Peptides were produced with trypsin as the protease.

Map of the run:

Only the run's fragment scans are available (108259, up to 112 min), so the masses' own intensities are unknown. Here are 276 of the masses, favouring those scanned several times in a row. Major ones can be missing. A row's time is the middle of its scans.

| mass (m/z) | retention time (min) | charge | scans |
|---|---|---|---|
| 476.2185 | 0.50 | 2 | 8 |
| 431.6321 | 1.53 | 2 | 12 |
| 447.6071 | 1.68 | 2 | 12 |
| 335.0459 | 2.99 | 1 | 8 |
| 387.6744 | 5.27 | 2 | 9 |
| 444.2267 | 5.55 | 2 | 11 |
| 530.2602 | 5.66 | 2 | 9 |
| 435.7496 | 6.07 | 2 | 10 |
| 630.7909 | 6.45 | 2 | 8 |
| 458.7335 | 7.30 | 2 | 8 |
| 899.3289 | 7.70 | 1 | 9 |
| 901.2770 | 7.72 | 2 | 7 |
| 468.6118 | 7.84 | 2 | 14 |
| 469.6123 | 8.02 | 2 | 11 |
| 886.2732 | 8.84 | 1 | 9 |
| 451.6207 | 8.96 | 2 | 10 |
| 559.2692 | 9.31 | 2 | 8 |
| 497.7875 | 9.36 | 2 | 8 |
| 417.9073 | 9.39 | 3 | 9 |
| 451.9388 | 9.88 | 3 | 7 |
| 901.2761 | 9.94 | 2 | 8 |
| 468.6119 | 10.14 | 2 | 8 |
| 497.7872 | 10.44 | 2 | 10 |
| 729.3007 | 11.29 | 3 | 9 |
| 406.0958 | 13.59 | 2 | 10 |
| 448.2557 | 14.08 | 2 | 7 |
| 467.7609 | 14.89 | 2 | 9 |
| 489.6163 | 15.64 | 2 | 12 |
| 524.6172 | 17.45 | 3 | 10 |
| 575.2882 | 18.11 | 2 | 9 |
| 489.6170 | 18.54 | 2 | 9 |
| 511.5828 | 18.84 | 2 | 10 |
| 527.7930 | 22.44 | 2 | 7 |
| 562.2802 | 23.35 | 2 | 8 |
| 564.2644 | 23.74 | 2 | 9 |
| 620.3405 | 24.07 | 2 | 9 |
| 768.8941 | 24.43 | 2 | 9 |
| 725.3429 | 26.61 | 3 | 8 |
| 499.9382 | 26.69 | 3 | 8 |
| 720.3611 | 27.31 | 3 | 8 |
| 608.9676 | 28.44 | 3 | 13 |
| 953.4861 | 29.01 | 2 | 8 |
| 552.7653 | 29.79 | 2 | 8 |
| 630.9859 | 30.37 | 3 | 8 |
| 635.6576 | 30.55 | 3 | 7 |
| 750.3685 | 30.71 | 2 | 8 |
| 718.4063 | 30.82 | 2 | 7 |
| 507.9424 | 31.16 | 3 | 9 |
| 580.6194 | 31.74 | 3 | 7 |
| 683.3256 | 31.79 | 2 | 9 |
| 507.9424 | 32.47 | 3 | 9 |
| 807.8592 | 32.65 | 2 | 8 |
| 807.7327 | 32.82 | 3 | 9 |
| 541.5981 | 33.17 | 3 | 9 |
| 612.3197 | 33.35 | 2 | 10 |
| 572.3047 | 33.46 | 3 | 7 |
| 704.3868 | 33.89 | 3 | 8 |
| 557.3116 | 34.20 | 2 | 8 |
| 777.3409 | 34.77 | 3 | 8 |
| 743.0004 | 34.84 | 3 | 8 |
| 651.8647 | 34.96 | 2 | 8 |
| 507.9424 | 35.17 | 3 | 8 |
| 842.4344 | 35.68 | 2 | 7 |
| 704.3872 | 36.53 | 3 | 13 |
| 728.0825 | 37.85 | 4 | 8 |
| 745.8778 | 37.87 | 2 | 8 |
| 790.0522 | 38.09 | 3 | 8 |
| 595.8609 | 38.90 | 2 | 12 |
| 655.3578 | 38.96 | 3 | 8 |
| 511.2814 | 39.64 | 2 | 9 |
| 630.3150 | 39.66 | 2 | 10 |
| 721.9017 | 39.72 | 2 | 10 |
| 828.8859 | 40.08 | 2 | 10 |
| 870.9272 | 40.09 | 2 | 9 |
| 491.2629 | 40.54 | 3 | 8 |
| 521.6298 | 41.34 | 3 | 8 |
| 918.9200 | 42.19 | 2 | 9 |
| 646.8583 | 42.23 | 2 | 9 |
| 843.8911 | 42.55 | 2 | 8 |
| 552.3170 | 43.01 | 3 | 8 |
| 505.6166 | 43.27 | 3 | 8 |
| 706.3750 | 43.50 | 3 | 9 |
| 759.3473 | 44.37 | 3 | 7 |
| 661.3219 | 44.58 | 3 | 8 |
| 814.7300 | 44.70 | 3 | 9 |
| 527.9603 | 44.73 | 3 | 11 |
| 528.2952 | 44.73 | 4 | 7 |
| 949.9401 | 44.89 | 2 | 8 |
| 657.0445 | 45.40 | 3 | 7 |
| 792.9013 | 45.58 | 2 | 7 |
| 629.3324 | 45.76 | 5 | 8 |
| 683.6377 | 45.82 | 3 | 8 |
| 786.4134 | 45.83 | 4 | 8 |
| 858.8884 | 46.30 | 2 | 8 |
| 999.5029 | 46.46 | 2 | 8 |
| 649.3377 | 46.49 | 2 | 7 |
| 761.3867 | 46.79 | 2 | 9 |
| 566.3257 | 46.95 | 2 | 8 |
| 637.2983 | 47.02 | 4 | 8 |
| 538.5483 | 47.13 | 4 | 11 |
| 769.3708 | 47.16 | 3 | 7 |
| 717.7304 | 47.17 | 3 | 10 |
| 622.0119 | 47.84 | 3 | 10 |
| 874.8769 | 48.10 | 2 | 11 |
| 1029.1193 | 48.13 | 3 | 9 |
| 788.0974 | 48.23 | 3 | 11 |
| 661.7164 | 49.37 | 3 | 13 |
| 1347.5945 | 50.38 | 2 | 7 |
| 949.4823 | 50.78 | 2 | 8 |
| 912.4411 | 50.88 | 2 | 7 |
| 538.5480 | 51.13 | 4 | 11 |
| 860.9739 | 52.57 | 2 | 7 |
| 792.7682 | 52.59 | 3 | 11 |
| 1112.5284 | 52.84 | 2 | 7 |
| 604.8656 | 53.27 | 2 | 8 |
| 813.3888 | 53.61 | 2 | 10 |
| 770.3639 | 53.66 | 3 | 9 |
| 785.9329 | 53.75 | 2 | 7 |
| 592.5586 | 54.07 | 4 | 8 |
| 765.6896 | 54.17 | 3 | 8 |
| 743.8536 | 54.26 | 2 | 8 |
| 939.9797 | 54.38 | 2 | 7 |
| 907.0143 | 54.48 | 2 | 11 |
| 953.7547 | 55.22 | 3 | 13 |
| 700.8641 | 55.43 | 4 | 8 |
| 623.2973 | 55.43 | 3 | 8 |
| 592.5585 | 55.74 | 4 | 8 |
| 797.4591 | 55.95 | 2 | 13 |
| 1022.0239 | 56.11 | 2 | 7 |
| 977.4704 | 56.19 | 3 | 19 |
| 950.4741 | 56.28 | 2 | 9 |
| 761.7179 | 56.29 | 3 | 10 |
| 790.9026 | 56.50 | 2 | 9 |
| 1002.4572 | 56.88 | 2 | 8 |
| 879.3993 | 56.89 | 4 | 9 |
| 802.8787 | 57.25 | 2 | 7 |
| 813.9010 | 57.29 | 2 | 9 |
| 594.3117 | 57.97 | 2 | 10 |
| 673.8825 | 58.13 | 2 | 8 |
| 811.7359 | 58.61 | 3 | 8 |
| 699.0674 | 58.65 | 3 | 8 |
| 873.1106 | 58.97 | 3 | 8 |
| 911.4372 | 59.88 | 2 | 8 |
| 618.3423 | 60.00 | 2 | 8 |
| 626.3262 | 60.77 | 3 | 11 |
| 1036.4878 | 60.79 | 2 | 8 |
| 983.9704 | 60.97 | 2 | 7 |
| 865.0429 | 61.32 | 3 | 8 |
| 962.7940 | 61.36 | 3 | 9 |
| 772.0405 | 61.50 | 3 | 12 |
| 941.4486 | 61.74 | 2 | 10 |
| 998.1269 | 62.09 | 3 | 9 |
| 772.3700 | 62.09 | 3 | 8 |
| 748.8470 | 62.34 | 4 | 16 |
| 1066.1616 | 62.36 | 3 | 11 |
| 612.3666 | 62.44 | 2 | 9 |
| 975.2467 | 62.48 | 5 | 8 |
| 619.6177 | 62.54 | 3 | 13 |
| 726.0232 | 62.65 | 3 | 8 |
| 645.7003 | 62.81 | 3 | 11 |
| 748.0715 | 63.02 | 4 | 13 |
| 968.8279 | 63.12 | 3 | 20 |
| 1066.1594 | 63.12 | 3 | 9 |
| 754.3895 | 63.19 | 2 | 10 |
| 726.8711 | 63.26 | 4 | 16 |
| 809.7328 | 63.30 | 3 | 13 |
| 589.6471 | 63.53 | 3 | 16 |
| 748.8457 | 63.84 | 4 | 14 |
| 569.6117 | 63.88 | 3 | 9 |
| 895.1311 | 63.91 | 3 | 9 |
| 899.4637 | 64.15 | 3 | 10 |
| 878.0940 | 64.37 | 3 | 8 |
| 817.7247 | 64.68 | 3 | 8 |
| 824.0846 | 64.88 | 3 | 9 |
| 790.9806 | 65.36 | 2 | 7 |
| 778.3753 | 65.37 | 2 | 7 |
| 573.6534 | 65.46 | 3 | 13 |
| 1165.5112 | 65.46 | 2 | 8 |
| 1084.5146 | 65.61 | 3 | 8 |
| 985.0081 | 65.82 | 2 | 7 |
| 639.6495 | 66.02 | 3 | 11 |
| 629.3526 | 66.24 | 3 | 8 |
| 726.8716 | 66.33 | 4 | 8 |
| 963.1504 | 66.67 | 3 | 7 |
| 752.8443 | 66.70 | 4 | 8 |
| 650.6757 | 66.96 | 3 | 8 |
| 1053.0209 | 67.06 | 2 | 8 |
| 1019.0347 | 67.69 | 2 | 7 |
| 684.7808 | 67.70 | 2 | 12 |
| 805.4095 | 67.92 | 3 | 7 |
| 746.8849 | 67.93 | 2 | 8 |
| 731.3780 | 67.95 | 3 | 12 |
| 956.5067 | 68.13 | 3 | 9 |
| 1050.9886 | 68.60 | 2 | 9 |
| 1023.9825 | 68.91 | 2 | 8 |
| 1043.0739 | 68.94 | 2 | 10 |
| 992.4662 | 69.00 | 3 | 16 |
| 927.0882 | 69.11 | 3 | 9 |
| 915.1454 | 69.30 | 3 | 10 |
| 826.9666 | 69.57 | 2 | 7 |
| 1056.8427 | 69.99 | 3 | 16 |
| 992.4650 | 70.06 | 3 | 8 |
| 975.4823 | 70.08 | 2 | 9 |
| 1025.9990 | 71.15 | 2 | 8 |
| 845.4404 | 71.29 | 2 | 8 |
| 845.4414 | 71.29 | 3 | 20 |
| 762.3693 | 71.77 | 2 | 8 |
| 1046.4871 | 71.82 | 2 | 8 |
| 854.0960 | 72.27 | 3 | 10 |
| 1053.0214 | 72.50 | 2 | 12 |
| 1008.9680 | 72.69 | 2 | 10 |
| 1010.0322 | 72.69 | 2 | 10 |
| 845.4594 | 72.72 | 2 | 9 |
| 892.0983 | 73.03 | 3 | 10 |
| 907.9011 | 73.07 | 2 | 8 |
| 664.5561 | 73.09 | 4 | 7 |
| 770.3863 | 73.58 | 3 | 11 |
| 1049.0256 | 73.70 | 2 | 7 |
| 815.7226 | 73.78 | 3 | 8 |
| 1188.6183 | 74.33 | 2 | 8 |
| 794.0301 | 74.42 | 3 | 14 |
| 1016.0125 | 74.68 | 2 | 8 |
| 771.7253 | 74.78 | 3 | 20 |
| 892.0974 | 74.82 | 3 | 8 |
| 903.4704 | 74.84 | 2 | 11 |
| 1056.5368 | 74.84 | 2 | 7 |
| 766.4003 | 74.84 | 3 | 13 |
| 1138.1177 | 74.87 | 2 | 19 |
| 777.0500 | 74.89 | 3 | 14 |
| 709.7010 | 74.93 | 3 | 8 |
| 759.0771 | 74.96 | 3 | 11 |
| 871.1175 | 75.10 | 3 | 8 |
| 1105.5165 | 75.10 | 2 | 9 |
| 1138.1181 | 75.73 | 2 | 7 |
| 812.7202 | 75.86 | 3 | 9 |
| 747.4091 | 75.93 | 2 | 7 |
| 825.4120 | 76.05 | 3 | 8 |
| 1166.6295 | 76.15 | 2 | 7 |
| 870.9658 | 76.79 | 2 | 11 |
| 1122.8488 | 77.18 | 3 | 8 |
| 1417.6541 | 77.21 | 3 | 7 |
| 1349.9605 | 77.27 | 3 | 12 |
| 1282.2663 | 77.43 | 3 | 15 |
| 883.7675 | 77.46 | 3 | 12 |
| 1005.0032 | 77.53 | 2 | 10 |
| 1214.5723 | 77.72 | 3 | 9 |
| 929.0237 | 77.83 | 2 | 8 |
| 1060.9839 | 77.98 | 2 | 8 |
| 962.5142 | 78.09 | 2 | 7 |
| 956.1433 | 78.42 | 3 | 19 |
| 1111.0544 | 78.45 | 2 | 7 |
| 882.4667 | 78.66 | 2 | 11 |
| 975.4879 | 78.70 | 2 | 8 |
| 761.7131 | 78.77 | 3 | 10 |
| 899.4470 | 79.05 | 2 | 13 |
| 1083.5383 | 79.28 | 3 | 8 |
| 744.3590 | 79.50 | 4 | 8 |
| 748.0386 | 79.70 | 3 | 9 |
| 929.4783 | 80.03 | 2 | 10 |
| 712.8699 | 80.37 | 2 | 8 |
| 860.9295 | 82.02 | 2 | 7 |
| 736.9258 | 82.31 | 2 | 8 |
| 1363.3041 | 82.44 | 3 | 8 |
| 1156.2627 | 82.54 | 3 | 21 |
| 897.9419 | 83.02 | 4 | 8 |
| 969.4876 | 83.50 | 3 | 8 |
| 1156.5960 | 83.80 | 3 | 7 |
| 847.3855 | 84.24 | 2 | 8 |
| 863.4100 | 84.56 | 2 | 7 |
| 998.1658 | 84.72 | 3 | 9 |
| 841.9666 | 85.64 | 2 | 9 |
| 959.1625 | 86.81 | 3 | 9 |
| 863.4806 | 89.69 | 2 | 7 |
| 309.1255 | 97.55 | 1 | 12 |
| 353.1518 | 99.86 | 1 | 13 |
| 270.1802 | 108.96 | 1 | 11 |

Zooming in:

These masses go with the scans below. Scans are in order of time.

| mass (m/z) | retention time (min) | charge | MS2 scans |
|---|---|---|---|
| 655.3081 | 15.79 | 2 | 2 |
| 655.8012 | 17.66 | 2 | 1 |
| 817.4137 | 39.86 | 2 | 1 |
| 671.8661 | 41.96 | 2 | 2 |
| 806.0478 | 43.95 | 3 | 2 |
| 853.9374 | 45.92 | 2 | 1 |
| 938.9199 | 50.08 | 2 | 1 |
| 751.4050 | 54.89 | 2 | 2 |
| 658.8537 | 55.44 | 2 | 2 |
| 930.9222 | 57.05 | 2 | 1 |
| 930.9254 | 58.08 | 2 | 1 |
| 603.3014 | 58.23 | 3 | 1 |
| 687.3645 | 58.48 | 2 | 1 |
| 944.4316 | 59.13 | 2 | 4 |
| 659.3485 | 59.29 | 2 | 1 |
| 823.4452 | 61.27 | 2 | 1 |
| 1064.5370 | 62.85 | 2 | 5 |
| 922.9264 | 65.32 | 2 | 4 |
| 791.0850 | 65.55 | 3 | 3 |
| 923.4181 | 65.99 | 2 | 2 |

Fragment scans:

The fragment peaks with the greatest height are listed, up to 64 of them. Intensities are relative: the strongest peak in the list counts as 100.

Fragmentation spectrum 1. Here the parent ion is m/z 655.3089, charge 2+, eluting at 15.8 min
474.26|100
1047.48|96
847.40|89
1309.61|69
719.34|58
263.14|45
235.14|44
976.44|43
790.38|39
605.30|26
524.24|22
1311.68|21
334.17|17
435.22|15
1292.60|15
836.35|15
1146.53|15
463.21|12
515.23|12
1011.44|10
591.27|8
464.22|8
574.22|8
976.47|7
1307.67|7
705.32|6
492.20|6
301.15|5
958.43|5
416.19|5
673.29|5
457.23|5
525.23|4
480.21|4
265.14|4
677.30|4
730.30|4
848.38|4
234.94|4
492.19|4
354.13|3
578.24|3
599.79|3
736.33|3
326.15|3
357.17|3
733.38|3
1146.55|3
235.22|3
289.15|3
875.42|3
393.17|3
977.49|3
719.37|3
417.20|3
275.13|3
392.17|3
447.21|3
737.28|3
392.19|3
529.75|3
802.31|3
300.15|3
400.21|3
What each peak is:
- 235.14: a2+
- 263.14: b2+
- 300.15: internal VAE
- 334.17: b3+
- 357.17: internal VAEG
- 435.22: a4+
- 457.23: y4-NH3+
- 463.21: b4+
- 474.26: y4+
- 480.21: y9-NH3++
- 515.23: y10-H2O++
- 524.24: y10++
- 591.27: b6+
- 605.30: y5+
- 705.32: b7+
- 719.34: y6+
- 790.38: y7+
- 836.35: b8+
- 847.40: y8+
- 958.43: y9-H2O+
- 976.44: y9+
- 1047.48: y10+
- 1146.55: y11+
- 1309.61: parent+
First choice: YVAEGANMPTTR
How sure: 0.99
Also possible: none found

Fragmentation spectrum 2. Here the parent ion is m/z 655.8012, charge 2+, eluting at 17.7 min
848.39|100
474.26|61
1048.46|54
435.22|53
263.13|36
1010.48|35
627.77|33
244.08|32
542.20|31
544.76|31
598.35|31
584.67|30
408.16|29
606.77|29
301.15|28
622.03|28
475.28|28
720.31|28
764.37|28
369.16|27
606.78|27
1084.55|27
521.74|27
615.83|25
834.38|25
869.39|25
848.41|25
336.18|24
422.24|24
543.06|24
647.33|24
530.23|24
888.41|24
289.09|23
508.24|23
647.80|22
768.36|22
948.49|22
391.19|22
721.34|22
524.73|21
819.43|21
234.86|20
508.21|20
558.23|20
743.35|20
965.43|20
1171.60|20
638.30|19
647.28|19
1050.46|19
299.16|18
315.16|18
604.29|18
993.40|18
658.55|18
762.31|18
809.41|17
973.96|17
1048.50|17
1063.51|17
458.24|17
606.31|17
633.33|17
What each peak is:
- 263.13: b2+
- 474.26: y4+
- 647.28: parent-NH3++
- 848.39: y8+
- 1048.46: y10+
First choice: YVAEGAN[+0.9840]MPTTR
How sure: 0.35
Also possible: none found

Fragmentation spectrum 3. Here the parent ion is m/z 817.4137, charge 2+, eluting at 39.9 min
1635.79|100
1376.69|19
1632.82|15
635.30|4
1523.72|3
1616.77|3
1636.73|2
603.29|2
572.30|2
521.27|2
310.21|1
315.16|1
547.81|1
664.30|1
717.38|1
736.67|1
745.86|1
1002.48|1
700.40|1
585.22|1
What each peak is:
- 603.29: y4+
- 1376.69: y11+
First choice: GTVPVYDSVIHYQR
How sure: 0.50
Also possible: none found

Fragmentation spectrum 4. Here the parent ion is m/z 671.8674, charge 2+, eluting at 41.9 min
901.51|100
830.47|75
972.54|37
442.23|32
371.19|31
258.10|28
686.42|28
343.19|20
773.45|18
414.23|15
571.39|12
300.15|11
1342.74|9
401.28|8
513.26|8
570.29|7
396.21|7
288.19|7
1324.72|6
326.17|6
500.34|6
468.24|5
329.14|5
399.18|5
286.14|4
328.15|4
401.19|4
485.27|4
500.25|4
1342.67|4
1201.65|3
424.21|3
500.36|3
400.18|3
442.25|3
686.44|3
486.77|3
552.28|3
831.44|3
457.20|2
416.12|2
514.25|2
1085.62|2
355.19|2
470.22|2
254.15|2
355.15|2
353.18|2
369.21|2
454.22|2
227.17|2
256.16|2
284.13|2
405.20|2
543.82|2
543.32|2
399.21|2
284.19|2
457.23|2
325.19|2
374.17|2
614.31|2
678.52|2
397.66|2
What each peak is:
- 227.17: internal IL
- 258.10: b3+
- 286.14: internal DAV
- 353.18: b4-H2O+
- 371.19: b4+
- 401.28: y3+
- 414.23: a5+
- 424.21: b5-H2O+
- 442.23: b5+
- 442.25: y9-H2O++
- 485.27: a6+
- 486.77: y10++
- 500.36: y4+
- 513.26: b6+
- 543.32: y11++
- 552.28: b7-H2O+
- 570.29: b7+
- 571.39: y5+
- 686.42: y6+
- 773.45: y7+
- 830.47: y8+
- 901.51: y9+
- 972.54: y10+
- 1085.62: y11+
First choice: AADLAAGSDAVILR
How sure: 0.99
Also possible: none found

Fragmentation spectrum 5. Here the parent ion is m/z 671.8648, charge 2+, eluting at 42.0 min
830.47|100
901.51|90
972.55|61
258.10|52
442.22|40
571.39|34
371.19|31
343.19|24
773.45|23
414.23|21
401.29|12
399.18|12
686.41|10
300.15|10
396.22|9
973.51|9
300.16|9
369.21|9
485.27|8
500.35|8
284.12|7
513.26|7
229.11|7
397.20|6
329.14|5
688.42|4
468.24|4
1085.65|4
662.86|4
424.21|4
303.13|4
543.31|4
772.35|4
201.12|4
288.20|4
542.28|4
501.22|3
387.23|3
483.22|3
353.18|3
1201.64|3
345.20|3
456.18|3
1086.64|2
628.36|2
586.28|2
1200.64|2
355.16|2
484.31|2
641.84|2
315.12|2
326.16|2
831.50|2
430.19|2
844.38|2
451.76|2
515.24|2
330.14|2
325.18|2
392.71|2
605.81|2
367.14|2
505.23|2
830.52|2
The same precursor as scan 4 and at about the same time. Shared peaks include that scan's y4+, y5+, y6+, y7+, y8+, y9+, y10+ and y11++.
What each peak is:
- 258.10: b3+
- 288.20: y2+
- 300.15: internal ADL
- 353.18: b4-H2O+
- 371.19: b4+
- 387.23: y7++
- 401.29: y3+
- 414.23: a5+
- 424.21: b5-H2O+
- 442.22: b5+
- 485.27: a6+
- 500.35: y4+
- 513.26: b6+
- 543.31: y11++
- 571.39: y5+
- 662.86: parent-H2O++
- 686.41: y6+
- 772.35: b9+
- 773.45: y7+
- 830.47: y8+
- 901.51: y9+
- 972.55: y10+
- 1200.64: y12+
- 1201.64: y12+ isotope
First choice: AADLAAGSDAVILR
How sure: 0.99
Also possible: none found

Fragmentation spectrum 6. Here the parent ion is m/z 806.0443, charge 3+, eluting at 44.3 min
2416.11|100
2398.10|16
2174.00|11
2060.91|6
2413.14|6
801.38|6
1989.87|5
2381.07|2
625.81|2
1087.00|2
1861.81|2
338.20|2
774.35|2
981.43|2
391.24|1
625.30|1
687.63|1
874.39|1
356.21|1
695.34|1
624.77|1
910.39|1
What each peak is:
- 338.20: b3-H2O+
- 391.24: y3+
- 625.30: b11++
- 774.35: y12++
- 874.39: y14++
- 910.39: y7+
- 981.43: y8+
- 1861.81: y15+
- 1989.87: y16+
- 2060.91: y17+
- 2174.00: y18+
- 2416.11: parent+
First choice: ELLAQNAEHKDWAC[+57.0215]TEELMK
How sure: 0.99
Also possible: none found

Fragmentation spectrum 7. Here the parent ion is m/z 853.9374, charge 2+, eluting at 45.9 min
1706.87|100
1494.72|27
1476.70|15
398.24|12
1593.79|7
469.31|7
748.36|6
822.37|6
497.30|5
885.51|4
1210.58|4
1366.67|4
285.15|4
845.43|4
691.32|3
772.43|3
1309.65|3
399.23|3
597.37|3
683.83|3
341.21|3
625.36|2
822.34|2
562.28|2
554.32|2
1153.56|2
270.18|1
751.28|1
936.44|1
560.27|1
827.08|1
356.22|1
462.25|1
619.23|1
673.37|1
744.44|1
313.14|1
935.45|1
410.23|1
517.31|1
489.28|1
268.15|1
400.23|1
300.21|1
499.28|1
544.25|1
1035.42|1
What each peak is:
- 285.15: internal VQG
- 341.21: b3+
- 398.24: b4+
- 469.31: a5+
- 497.30: b5+
- 554.32: b6+
- 562.28: y5+
- 597.37: a7+
- 625.36: b7+
- 683.83: y13++
- 691.32: y6+
- 744.44: a8+
- 772.43: b8+
- 822.37: y7+
- 845.43: parent-NH3++
- 885.51: b9+
- 935.45: y8+
- 1153.56: y10+
- 1210.58: y11+
- 1309.65: y12+
- 1366.67: y13+
- 1476.70: y14-H2O+
- 1494.72: y14+
- 1593.79: y15+
- 1706.87: parent+
First choice: LVQGVGAFIMEDDKGK
How sure: 0.99
Also possible: none found

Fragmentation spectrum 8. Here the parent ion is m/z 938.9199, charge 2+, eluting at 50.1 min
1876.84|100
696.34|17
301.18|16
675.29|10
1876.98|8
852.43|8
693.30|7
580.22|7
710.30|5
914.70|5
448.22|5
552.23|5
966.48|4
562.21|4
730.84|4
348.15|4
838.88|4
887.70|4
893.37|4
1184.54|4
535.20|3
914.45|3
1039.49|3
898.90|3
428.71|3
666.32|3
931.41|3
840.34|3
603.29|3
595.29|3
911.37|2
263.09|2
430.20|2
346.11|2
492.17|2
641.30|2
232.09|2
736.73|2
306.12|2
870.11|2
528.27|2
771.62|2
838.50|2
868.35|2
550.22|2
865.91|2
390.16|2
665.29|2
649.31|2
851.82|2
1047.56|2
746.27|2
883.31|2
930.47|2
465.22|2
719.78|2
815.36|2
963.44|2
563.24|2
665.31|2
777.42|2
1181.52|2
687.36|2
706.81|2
What each peak is:
- 301.18: y3+
- 448.22: y4+
- 552.23: a5+
- 562.21: b5-H2O+
- 580.22: b5+
- 595.29: y5+
- 649.31: y12++
- 665.31: a6+
- 675.29: b6-H2O+
- 693.30: b6+
- 696.34: y6+
- 730.84: y13++
- 838.88: y15++
- 840.34: b7+
- 852.43: y8+
- 893.37: b8-H2O+
- 911.37: b8+
- 966.48: y9+
- 1181.52: b11+
- 1184.54: y11+
- 1876.84: parent+
First choice: EATDYLM[+15.9949]ANGVTFM[+15.9949]PGK
How sure: 0.99
Also possible: none found

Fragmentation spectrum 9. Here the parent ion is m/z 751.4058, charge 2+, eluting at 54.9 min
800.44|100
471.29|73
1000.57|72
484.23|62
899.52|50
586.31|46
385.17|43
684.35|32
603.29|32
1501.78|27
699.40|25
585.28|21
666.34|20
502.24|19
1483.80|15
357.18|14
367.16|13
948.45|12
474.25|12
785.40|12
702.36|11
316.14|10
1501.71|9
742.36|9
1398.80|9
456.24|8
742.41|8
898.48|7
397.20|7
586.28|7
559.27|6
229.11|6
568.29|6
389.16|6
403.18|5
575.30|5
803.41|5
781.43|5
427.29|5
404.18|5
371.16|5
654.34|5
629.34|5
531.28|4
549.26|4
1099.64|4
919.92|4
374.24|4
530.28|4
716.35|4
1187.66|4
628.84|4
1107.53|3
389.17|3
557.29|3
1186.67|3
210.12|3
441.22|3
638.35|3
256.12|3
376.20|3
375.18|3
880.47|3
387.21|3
What each peak is:
- 229.11: b2+
- 316.14: b3+
- 374.24: y3+
- 375.18: a4+
- 385.17: b4-H2O+
- 403.18: b4+
- 471.29: y4+
- 474.25: a5+
- 484.23: b5-H2O+
- 502.24: b5+
- 575.30: a6+
- 585.28: b6-H2O+
- 586.31: y5+
- 603.29: b6+
- 628.84: y12-NH3++
- 629.34: y12-NH3++ isotope
- 684.35: b7-H2O+
- 699.40: y6+
- 702.36: b7+
- 742.41: parent-H2O++
- 785.40: b8-H2O+
- 800.44: y7+
- 803.41: b8+
- 898.48: b9-H2O+
- 899.52: y8+
- 1000.57: y9+
- 1099.64: y10+
- 1186.67: y11+
- 1187.66: y11+ isotope
First choice: DLSSVTVTIDPVQK
How sure: 0.99
Also possible: none found

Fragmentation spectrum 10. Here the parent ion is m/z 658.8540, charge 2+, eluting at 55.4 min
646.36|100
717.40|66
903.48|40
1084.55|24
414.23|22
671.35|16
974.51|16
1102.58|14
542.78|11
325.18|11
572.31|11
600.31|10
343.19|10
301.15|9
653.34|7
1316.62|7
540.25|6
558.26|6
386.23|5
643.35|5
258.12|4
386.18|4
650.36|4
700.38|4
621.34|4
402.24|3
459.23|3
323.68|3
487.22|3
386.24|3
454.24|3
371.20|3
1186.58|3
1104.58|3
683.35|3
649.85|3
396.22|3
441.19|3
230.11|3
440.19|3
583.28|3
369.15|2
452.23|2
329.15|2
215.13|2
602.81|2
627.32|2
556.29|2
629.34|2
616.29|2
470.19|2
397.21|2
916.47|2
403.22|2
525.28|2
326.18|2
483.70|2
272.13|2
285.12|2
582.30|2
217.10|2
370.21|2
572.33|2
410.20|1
What each peak is:
- 215.13: b2+
- 272.13: y2-NH3+
- 323.68: y5++
- 325.18: b3-H2O+
- 343.19: b3+
- 386.18: internal QAW
- 396.22: b4-H2O+
- 397.21: b4-NH3+
- 402.24: y3+
- 414.23: b4+
- 487.22: internal TQAW
- 572.31: a5+
- 582.30: b5-H2O+
- 583.28: b5-NH3+
- 600.31: b5+
- 629.34: y5-NH3+
- 643.35: a6+
- 646.36: y5+
- 649.85: parent-H2O++
- 650.36: parent-NH3++
- 653.34: b6-H2O+
- 671.35: b6+
- 700.38: y6-NH3+
- 717.40: y6+
- 903.48: y7+
- 974.51: y8+
- 1102.58: y9+
- 1186.58: y10-NH3+
First choice: LTQAWAPFINR
How sure: 0.99
Also possible: none found

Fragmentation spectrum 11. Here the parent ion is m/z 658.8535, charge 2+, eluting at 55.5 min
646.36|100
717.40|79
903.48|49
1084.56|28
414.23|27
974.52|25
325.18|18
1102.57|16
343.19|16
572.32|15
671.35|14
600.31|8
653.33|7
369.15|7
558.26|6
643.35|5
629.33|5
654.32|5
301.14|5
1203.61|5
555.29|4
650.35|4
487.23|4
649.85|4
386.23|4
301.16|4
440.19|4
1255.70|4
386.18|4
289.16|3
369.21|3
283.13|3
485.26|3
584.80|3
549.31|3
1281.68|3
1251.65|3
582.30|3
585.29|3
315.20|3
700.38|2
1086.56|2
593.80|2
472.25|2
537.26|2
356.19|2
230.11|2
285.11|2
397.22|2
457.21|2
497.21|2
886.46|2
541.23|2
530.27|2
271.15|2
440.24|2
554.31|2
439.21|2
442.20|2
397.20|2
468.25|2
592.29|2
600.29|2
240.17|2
The same precursor as scan 10 and at about the same time. The peaks in common include that scan's b4+, b5+, b6+, y5+, y6+, y7+, y8+ and y9+.
What each peak is:
- 289.16: y2+
- 315.20: a3+
- 325.18: b3-H2O+
- 343.19: b3+
- 386.18: internal QAW
- 386.23: a4+
- 397.20: b4-NH3+
- 414.23: b4+
- 457.21: internal QAWA
- 472.25: internal PFIN
- 549.31: y4+
- 572.32: a5+
- 582.30: b5-H2O+
- 593.80: y10-NH3++
- 600.31: b5+
- 629.33: y5-NH3+
- 643.35: a6+
- 646.36: y5+
- 649.85: parent-H2O++
- 650.35: parent-NH3++
- 653.33: b6-H2O+
- 654.32: b6-NH3+
- 671.35: b6+
- 700.38: y6-NH3+
- 717.40: y6+
- 886.46: y7-NH3+
- 903.48: y7+
- 974.52: y8+
- 1102.57: y9+
- 1203.61: y10+
First choice: LTQAWAPFINR
How sure: 0.99
Also possible: none found

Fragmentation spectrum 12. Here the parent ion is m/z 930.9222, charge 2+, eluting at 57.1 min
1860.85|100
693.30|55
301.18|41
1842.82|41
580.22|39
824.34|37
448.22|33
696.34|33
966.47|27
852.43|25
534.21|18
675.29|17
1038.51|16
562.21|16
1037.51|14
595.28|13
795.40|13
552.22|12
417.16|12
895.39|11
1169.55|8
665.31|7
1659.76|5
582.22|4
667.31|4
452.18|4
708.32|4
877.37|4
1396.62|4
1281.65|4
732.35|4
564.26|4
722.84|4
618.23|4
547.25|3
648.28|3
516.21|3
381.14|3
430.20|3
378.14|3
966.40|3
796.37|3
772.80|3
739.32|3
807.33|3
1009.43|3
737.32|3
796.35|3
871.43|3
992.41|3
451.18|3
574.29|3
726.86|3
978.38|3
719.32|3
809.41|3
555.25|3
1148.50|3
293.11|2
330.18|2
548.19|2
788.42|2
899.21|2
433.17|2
Compared with scan 8, this peptide measures about 16.00 Da lighter. Recurring here: scan 8's b5+, b6+, y3+, y4+, y5+, y6+, y8+ and y9+. Moved by the same mass, divided by the ion's charge: scan 8's b7+ to 824.34, b8+ to 895.39, y13++ to 722.84.
What each peak is:
- 301.18: y3+
- 417.16: b4+
- 448.22: y4+
- 451.18: internal ATDY
- 552.22: a5+
- 562.21: b5-H2O+
- 580.22: b5+
- 595.28: y5+
- 665.31: a6+
- 675.29: b6-H2O+
- 693.30: b6+
- 696.34: y6+
- 722.84: y13++
- 788.42: y8-CH4SO+
- 795.40: y7+
- 796.35: a7+
- 824.34: b7+
- 852.43: y8+
- 877.37: b8-H2O+
- 895.39: b8+
- 966.47: y9+
- 992.41: b9-NH3+
- 1009.43: b9+
- 1037.51: y10+
- 1038.51: y10+ isotope
- 1148.50: b11-NH3+
- 1281.65: y12+
- 1396.62: b13-NH3+
- 1860.85: parent+
First choice: EATDYLMANGVTFM[+15.9949]PGK
How sure: 0.99
Also possible: none found

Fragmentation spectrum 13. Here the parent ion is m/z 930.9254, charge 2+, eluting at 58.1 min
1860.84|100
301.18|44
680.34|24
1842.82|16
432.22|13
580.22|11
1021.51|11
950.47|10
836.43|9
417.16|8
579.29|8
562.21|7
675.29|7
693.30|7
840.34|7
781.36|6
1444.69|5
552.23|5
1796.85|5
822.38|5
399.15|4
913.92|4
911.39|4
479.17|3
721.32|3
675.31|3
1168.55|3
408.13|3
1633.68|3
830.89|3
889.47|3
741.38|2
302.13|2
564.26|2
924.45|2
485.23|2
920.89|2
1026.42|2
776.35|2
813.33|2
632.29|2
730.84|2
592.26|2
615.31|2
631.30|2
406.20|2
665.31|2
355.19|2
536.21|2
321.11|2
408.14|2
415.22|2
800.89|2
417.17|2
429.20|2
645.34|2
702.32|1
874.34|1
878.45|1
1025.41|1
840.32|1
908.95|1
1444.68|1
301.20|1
Same precursor as scan 12. A modification may sit on another residue here, which would move the fragments between the two sites. Recurring here: that scan's b4+, b5+, b6+ and y3+.
What each peak is:
- 301.18: y3+
- 302.13: b3+
- 399.15: b4-H2O+
- 417.16: b4+
- 432.22: y4+
- 552.23: a5+
- 562.21: b5-H2O+
- 579.29: y5+
- 580.22: b5+
- 675.29: b6-H2O+
- 680.34: y6+
- 693.30: b6+
- 822.38: y15-NH3++
- 830.89: y15++
- 836.43: y8+
- 840.34: b7+
- 911.39: b8+
- 950.47: y9+
- 1021.51: y10+
- 1025.41: b9+
- 1026.42: b9+ isotope
- 1168.55: y11+
- 1444.69: y13+
- 1860.84: parent+
First choice: EATDYLM[+15.9949]ANGVTFMPGK
How sure: 0.99
Also possible: none found

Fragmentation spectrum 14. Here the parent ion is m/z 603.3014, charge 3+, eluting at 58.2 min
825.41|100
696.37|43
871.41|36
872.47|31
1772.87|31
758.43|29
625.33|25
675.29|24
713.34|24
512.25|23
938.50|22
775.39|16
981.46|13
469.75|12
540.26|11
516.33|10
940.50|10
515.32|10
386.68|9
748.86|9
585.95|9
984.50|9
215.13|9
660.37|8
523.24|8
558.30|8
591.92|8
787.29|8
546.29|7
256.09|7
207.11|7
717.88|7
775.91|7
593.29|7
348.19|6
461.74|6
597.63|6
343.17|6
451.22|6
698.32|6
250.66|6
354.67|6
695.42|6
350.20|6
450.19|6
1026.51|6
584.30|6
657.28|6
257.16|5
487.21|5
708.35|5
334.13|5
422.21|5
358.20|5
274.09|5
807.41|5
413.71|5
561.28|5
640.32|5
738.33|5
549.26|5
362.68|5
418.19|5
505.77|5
What each peak is: no assignments
First choice: unknown

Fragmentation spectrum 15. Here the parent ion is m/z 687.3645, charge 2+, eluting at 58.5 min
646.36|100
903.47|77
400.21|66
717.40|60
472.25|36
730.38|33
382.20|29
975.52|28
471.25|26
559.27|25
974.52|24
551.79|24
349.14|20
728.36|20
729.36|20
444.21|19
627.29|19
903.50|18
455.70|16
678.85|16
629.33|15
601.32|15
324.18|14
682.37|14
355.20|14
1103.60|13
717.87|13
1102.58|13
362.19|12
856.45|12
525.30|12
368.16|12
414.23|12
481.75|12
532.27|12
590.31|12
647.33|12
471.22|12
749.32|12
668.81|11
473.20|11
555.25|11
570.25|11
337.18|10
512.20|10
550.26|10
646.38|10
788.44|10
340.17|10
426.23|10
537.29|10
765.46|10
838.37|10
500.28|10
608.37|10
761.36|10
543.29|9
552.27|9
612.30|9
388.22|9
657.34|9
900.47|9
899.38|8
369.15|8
Relative to scan 10, the neutral mass is about 57.02 Da heavier. The peaks in common include that scan's y5+, y6+, y7+, y8+ and y9+. Shifted by that mass: that scan's b3+ to 400.21, b4+ to 471.25, b5+ to 657.34, b6+ to 728.36.
What each peak is:
- 382.20: b3-H2O+
- 400.21: b3+
- 471.25: b4+
- 472.25: internal PFIN
- 543.29: y9-NH3++
- 551.79: y9++
- 629.33: y5-NH3+
- 646.36: y5+
- 657.34: b5+
- 678.85: parent-NH3++
- 717.40: y6+
- 728.36: b6+
- 903.47: y7+
- 974.52: y8+
- 1102.58: y9+
First choice: [+57.0215]-LTQAWAPFINR
How sure: 0.70
Also possible: none found

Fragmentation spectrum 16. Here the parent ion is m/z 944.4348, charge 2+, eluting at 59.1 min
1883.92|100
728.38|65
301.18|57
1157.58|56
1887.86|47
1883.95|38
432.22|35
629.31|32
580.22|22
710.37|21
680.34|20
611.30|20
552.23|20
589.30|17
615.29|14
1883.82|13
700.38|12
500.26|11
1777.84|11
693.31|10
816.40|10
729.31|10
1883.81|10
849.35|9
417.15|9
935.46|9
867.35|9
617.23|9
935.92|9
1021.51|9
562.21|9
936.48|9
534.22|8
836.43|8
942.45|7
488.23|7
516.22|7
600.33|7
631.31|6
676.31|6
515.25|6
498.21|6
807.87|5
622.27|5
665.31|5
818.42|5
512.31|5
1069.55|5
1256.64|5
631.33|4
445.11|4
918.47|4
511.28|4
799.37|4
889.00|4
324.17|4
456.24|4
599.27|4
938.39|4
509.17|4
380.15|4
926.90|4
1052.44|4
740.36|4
What each peak is: no assignments
First choice: unknown

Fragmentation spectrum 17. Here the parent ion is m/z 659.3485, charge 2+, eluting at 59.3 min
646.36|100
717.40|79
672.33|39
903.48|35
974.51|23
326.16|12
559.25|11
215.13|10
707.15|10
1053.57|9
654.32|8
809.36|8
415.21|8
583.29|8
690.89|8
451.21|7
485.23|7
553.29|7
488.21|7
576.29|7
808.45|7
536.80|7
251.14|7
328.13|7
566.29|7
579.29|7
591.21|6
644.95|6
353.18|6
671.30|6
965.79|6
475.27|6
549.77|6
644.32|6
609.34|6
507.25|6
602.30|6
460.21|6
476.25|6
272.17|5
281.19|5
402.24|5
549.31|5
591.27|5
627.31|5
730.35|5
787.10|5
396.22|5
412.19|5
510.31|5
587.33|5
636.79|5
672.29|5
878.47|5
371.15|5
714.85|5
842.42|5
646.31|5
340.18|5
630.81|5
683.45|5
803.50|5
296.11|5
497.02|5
Against scan 10, the neutral mass is about 0.99 Da heavier. Shared peaks include that scan's y3+, y5+, y6+, y7+ and y8+. Moved by the same mass: that scan's b4+ to 415.21, b6+ to 672.33.
What each peak is:
- 326.16: b3-H2O+
- 402.24: y3+
- 415.21: b4+
- 488.21: internal TQ[+0.9840]AW
- 549.31: y4+
- 583.29: b5-H2O+
- 646.36: y5+
- 654.32: b6-H2O+
- 672.33: b6+
- 717.40: y6+
- 903.48: y7+
- 974.51: y8+
First choice: LTQ[+0.9840]AWAPFINR
How sure: 0.95
Also possible: none found

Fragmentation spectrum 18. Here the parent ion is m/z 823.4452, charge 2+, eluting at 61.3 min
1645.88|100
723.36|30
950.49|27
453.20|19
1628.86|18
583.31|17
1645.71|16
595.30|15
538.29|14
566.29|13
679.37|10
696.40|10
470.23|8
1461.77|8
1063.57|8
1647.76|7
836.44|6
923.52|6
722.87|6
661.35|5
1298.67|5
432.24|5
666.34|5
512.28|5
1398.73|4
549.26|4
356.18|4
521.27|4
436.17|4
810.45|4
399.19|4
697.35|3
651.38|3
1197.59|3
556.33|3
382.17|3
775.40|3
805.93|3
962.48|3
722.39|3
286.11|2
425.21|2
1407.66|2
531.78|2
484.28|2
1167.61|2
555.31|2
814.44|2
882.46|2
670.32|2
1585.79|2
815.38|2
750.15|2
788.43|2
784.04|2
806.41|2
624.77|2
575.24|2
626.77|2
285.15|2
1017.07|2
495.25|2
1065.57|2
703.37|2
What each peak is:
- 285.15: internal LGN
- 286.11: internal GNN
- 356.18: b4+
- 399.19: internal LGNN
- 432.24: y4+
- 453.20: b5-NH3+
- 470.23: b5+
- 566.29: b6-NH3+
- 583.31: b6+
- 595.30: y5+
- 666.34: y6+
- 679.37: b7-NH3+
- 696.40: b7+
- 722.39: y14-H2O++
- 722.87: y14-NH3++
- 723.36: y7+
- 810.45: b8+
- 814.44: parent-H2O++
- 836.44: y8+
- 923.52: b9+
- 950.49: y9+
- 1063.57: y10+
- 1197.59: b12-NH3+
- 1461.77: y14+
- 1645.88: parent+
First choice: ALGNNLINLGAYGEVK
How sure: 0.99
Also possible: none found

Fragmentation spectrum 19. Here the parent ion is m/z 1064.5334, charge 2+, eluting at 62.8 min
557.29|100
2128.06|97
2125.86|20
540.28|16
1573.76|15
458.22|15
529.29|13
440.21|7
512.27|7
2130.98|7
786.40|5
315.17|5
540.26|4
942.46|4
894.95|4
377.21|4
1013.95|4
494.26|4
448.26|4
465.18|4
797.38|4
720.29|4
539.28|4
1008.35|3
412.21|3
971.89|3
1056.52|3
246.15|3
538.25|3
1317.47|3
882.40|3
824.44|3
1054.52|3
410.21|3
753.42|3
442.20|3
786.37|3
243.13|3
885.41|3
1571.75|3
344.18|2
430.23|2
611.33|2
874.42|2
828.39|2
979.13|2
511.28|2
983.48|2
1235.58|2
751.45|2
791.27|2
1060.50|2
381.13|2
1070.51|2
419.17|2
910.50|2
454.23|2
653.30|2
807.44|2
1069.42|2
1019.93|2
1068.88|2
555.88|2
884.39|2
What each peak is:
- 315.17: internal TNV
- 344.18: b3+
- 440.21: b4-H2O+
- 448.26: y4+
- 458.22: b4+
- 539.28: b5-H2O+
- 540.26: b5-NH3+
- 557.29: b5+
- 611.33: y5+
- 753.42: b7+
- 786.40: y15++
- 797.38: y7+
- 807.44: b8-NH3+
- 824.44: b8+
- 983.48: y9+
- 1070.51: y10+
- 1571.75: y15+
First choice: EITNVPVAAYSVSGEYAMVK
How sure: 0.99
Also possible: none found

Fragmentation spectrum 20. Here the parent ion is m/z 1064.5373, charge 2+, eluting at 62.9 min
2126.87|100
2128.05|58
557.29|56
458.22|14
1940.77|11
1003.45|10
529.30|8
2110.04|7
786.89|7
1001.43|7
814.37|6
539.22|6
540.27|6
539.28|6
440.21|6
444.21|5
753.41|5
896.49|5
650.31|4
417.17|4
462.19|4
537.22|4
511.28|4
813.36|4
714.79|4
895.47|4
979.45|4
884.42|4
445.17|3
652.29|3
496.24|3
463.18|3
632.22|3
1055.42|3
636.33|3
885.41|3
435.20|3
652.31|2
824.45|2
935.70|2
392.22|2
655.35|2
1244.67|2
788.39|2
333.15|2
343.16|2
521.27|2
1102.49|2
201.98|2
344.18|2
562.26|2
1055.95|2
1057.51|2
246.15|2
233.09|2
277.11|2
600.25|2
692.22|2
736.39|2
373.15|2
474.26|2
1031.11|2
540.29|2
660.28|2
Same precursor as scan 19 and at about the same time. The peaks in common include that scan's b3+, b4+, b5+, b7+ and b8+.
What each peak is:
- 344.18: b3+
- 440.21: b4-H2O+
- 458.22: b4+
- 529.30: a5+
- 539.28: b5-H2O+
- 540.27: b5-NH3+
- 557.29: b5+
- 636.33: b6-H2O+
- 736.39: b7-NH3+
- 753.41: b7+
- 824.45: b8+
- 884.42: y8+
- 895.47: b9+
- 1244.67: b12+
- 2128.05: parent+
First choice: EITNVPVAAYSVSGEYAMVK
How sure: 0.90
Also possible: none found

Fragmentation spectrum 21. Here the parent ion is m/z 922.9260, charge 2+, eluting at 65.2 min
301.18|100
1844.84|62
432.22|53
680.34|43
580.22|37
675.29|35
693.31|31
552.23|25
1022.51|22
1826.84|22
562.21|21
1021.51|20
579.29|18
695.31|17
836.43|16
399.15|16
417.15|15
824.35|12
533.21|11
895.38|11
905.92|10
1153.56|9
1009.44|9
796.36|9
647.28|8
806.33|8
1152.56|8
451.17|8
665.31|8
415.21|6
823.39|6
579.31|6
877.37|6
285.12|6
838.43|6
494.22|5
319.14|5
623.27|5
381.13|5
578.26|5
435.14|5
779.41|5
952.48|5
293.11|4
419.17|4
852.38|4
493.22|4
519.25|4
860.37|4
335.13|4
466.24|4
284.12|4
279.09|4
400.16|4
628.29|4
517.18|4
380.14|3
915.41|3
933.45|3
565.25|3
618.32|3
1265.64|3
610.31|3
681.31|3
Compared with scan 12, the neutral mass is about 15.99 Da lighter. Recurring here: scan 12's b4+, b5+, b6+, b7+, b8+, b9+ and y3+. Shifted by that mass: that scan's y4+ to 432.22, y5+ to 579.29, y6+ to 680.34, y7+ to 779.41, y8+ to 836.43.
What each peak is:
- 284.12: b3-H2O+
- 301.18: y3+
- 399.15: b4-H2O+
- 417.15: b4+
- 432.22: y4+
- 493.22: internal TDYL
- 552.23: a5+
- 562.21: b5-H2O+
- 579.29: y5+
- 580.22: b5+
- 665.31: a6+
- 675.29: b6-H2O+
- 680.34: y6+
- 693.31: b6+
- 779.41: y7+
- 806.33: b7-H2O+
- 824.35: b7+
- 836.43: y8+
- 877.37: b8-H2O+
- 895.38: b8+
- 933.45: y9-NH3+
- 1009.44: b9+
- 1021.51: y10+
- 1022.51: y10+ isotope
- 1152.56: y11+
- 1153.56: y11+ isotope
- 1265.64: y12+
- 1844.84: parent+
First choice: EATDYLMANGVTFMPGK
How sure: 0.99
Also possible: none found

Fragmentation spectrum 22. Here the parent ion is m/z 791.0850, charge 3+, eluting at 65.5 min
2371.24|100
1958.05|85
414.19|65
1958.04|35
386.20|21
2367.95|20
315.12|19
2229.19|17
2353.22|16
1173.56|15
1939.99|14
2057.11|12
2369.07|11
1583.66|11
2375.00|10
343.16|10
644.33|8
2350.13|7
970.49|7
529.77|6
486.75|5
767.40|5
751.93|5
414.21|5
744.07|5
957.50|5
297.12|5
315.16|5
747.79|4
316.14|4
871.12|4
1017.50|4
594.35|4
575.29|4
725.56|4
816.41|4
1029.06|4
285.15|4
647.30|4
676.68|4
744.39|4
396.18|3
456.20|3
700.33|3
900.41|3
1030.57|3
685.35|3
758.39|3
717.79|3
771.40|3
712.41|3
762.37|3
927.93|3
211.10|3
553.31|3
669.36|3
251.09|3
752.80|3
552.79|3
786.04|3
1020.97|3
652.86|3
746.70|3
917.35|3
What each peak is: no assignments
First choice: unassigned

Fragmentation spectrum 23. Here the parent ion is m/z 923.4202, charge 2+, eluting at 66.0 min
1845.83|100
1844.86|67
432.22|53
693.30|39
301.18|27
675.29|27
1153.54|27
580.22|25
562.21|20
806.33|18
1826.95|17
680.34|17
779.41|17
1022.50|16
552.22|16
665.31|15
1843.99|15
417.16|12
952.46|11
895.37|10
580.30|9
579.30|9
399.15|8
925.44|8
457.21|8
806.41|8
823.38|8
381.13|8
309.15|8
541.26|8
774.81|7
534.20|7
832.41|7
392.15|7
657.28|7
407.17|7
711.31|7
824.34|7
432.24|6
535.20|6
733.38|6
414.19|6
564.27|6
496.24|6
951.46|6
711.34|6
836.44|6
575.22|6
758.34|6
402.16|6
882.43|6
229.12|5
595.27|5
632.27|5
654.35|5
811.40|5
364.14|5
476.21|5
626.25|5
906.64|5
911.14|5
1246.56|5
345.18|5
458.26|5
Relative to scan 21, the neutral mass is about 0.99 Da heavier. Recurring here: scan 21's b7+, b8+, y3+, y4+, y5+, y6+, y7+ and y8+. Shifted by that mass: that scan's y10+ to 1022.50, y11+ to 1153.54.
What each peak is:
- 301.18: y3+
- 399.15: b4-H2O+
- 417.16: b4+
- 432.22: y4+
- 552.22: a5+
- 562.21: b5-H2O+
- 579.30: y5+
- 580.22: b5+
- 665.31: a6+
- 675.29: b6-H2O+
- 680.34: y6+
- 693.30: b6+
- 779.41: y7+
- 806.33: b7-H2O+
- 823.38: y15++
- 824.34: b7+
- 836.44: y8+
- 895.37: b8+
- 951.46: y9+
- 1022.50: y10+
- 1153.54: y11+
- 1845.83: parent+
First choice: EATDYLMAN[+0.9840]GVTFMPGK
How sure: 0.98
Also possible: none found

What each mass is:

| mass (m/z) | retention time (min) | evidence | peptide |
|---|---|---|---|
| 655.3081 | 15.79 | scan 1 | YVAEGANMPTTR |
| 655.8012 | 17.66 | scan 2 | YVAEGAN[+0.9840]MPTTR (only a guess) |
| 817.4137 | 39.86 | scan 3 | GTVPVYDSVIHYQR (only a guess) |
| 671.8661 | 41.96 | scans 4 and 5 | AADLAAGSDAVILR |
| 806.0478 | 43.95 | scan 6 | ELLAQNAEHKDWAC[+57.0215]TEELMK |
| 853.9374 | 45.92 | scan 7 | LVQGVGAFIMEDDKGK |
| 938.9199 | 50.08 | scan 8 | EATDYLM[+15.9949]ANGVTFM[+15.9949]PGK |
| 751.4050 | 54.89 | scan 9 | DLSSVTVTIDPVQK |
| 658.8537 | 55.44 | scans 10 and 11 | LTQAWAPFINR |
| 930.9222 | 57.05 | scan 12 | EATDYLMANGVTFM[+15.9949]PGK |
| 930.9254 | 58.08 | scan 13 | EATDYLM[+15.9949]ANGVTFMPGK |
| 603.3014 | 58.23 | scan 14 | no label |
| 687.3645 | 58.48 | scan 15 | [+57.0215]-LTQAWAPFINR (uncertain) |
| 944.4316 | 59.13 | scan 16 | no label |
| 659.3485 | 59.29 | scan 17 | LTQ[+0.9840]AWAPFINR |
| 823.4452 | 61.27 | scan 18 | ALGNNLINLGAYGEVK |
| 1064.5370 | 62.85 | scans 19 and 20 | EITNVPVAAYSVSGEYAMVK |
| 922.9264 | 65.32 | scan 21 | EATDYLMANGVTFMPGK |
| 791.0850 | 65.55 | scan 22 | no label |
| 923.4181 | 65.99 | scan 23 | EATDYLMAN[+0.9840]GVTFMPGK |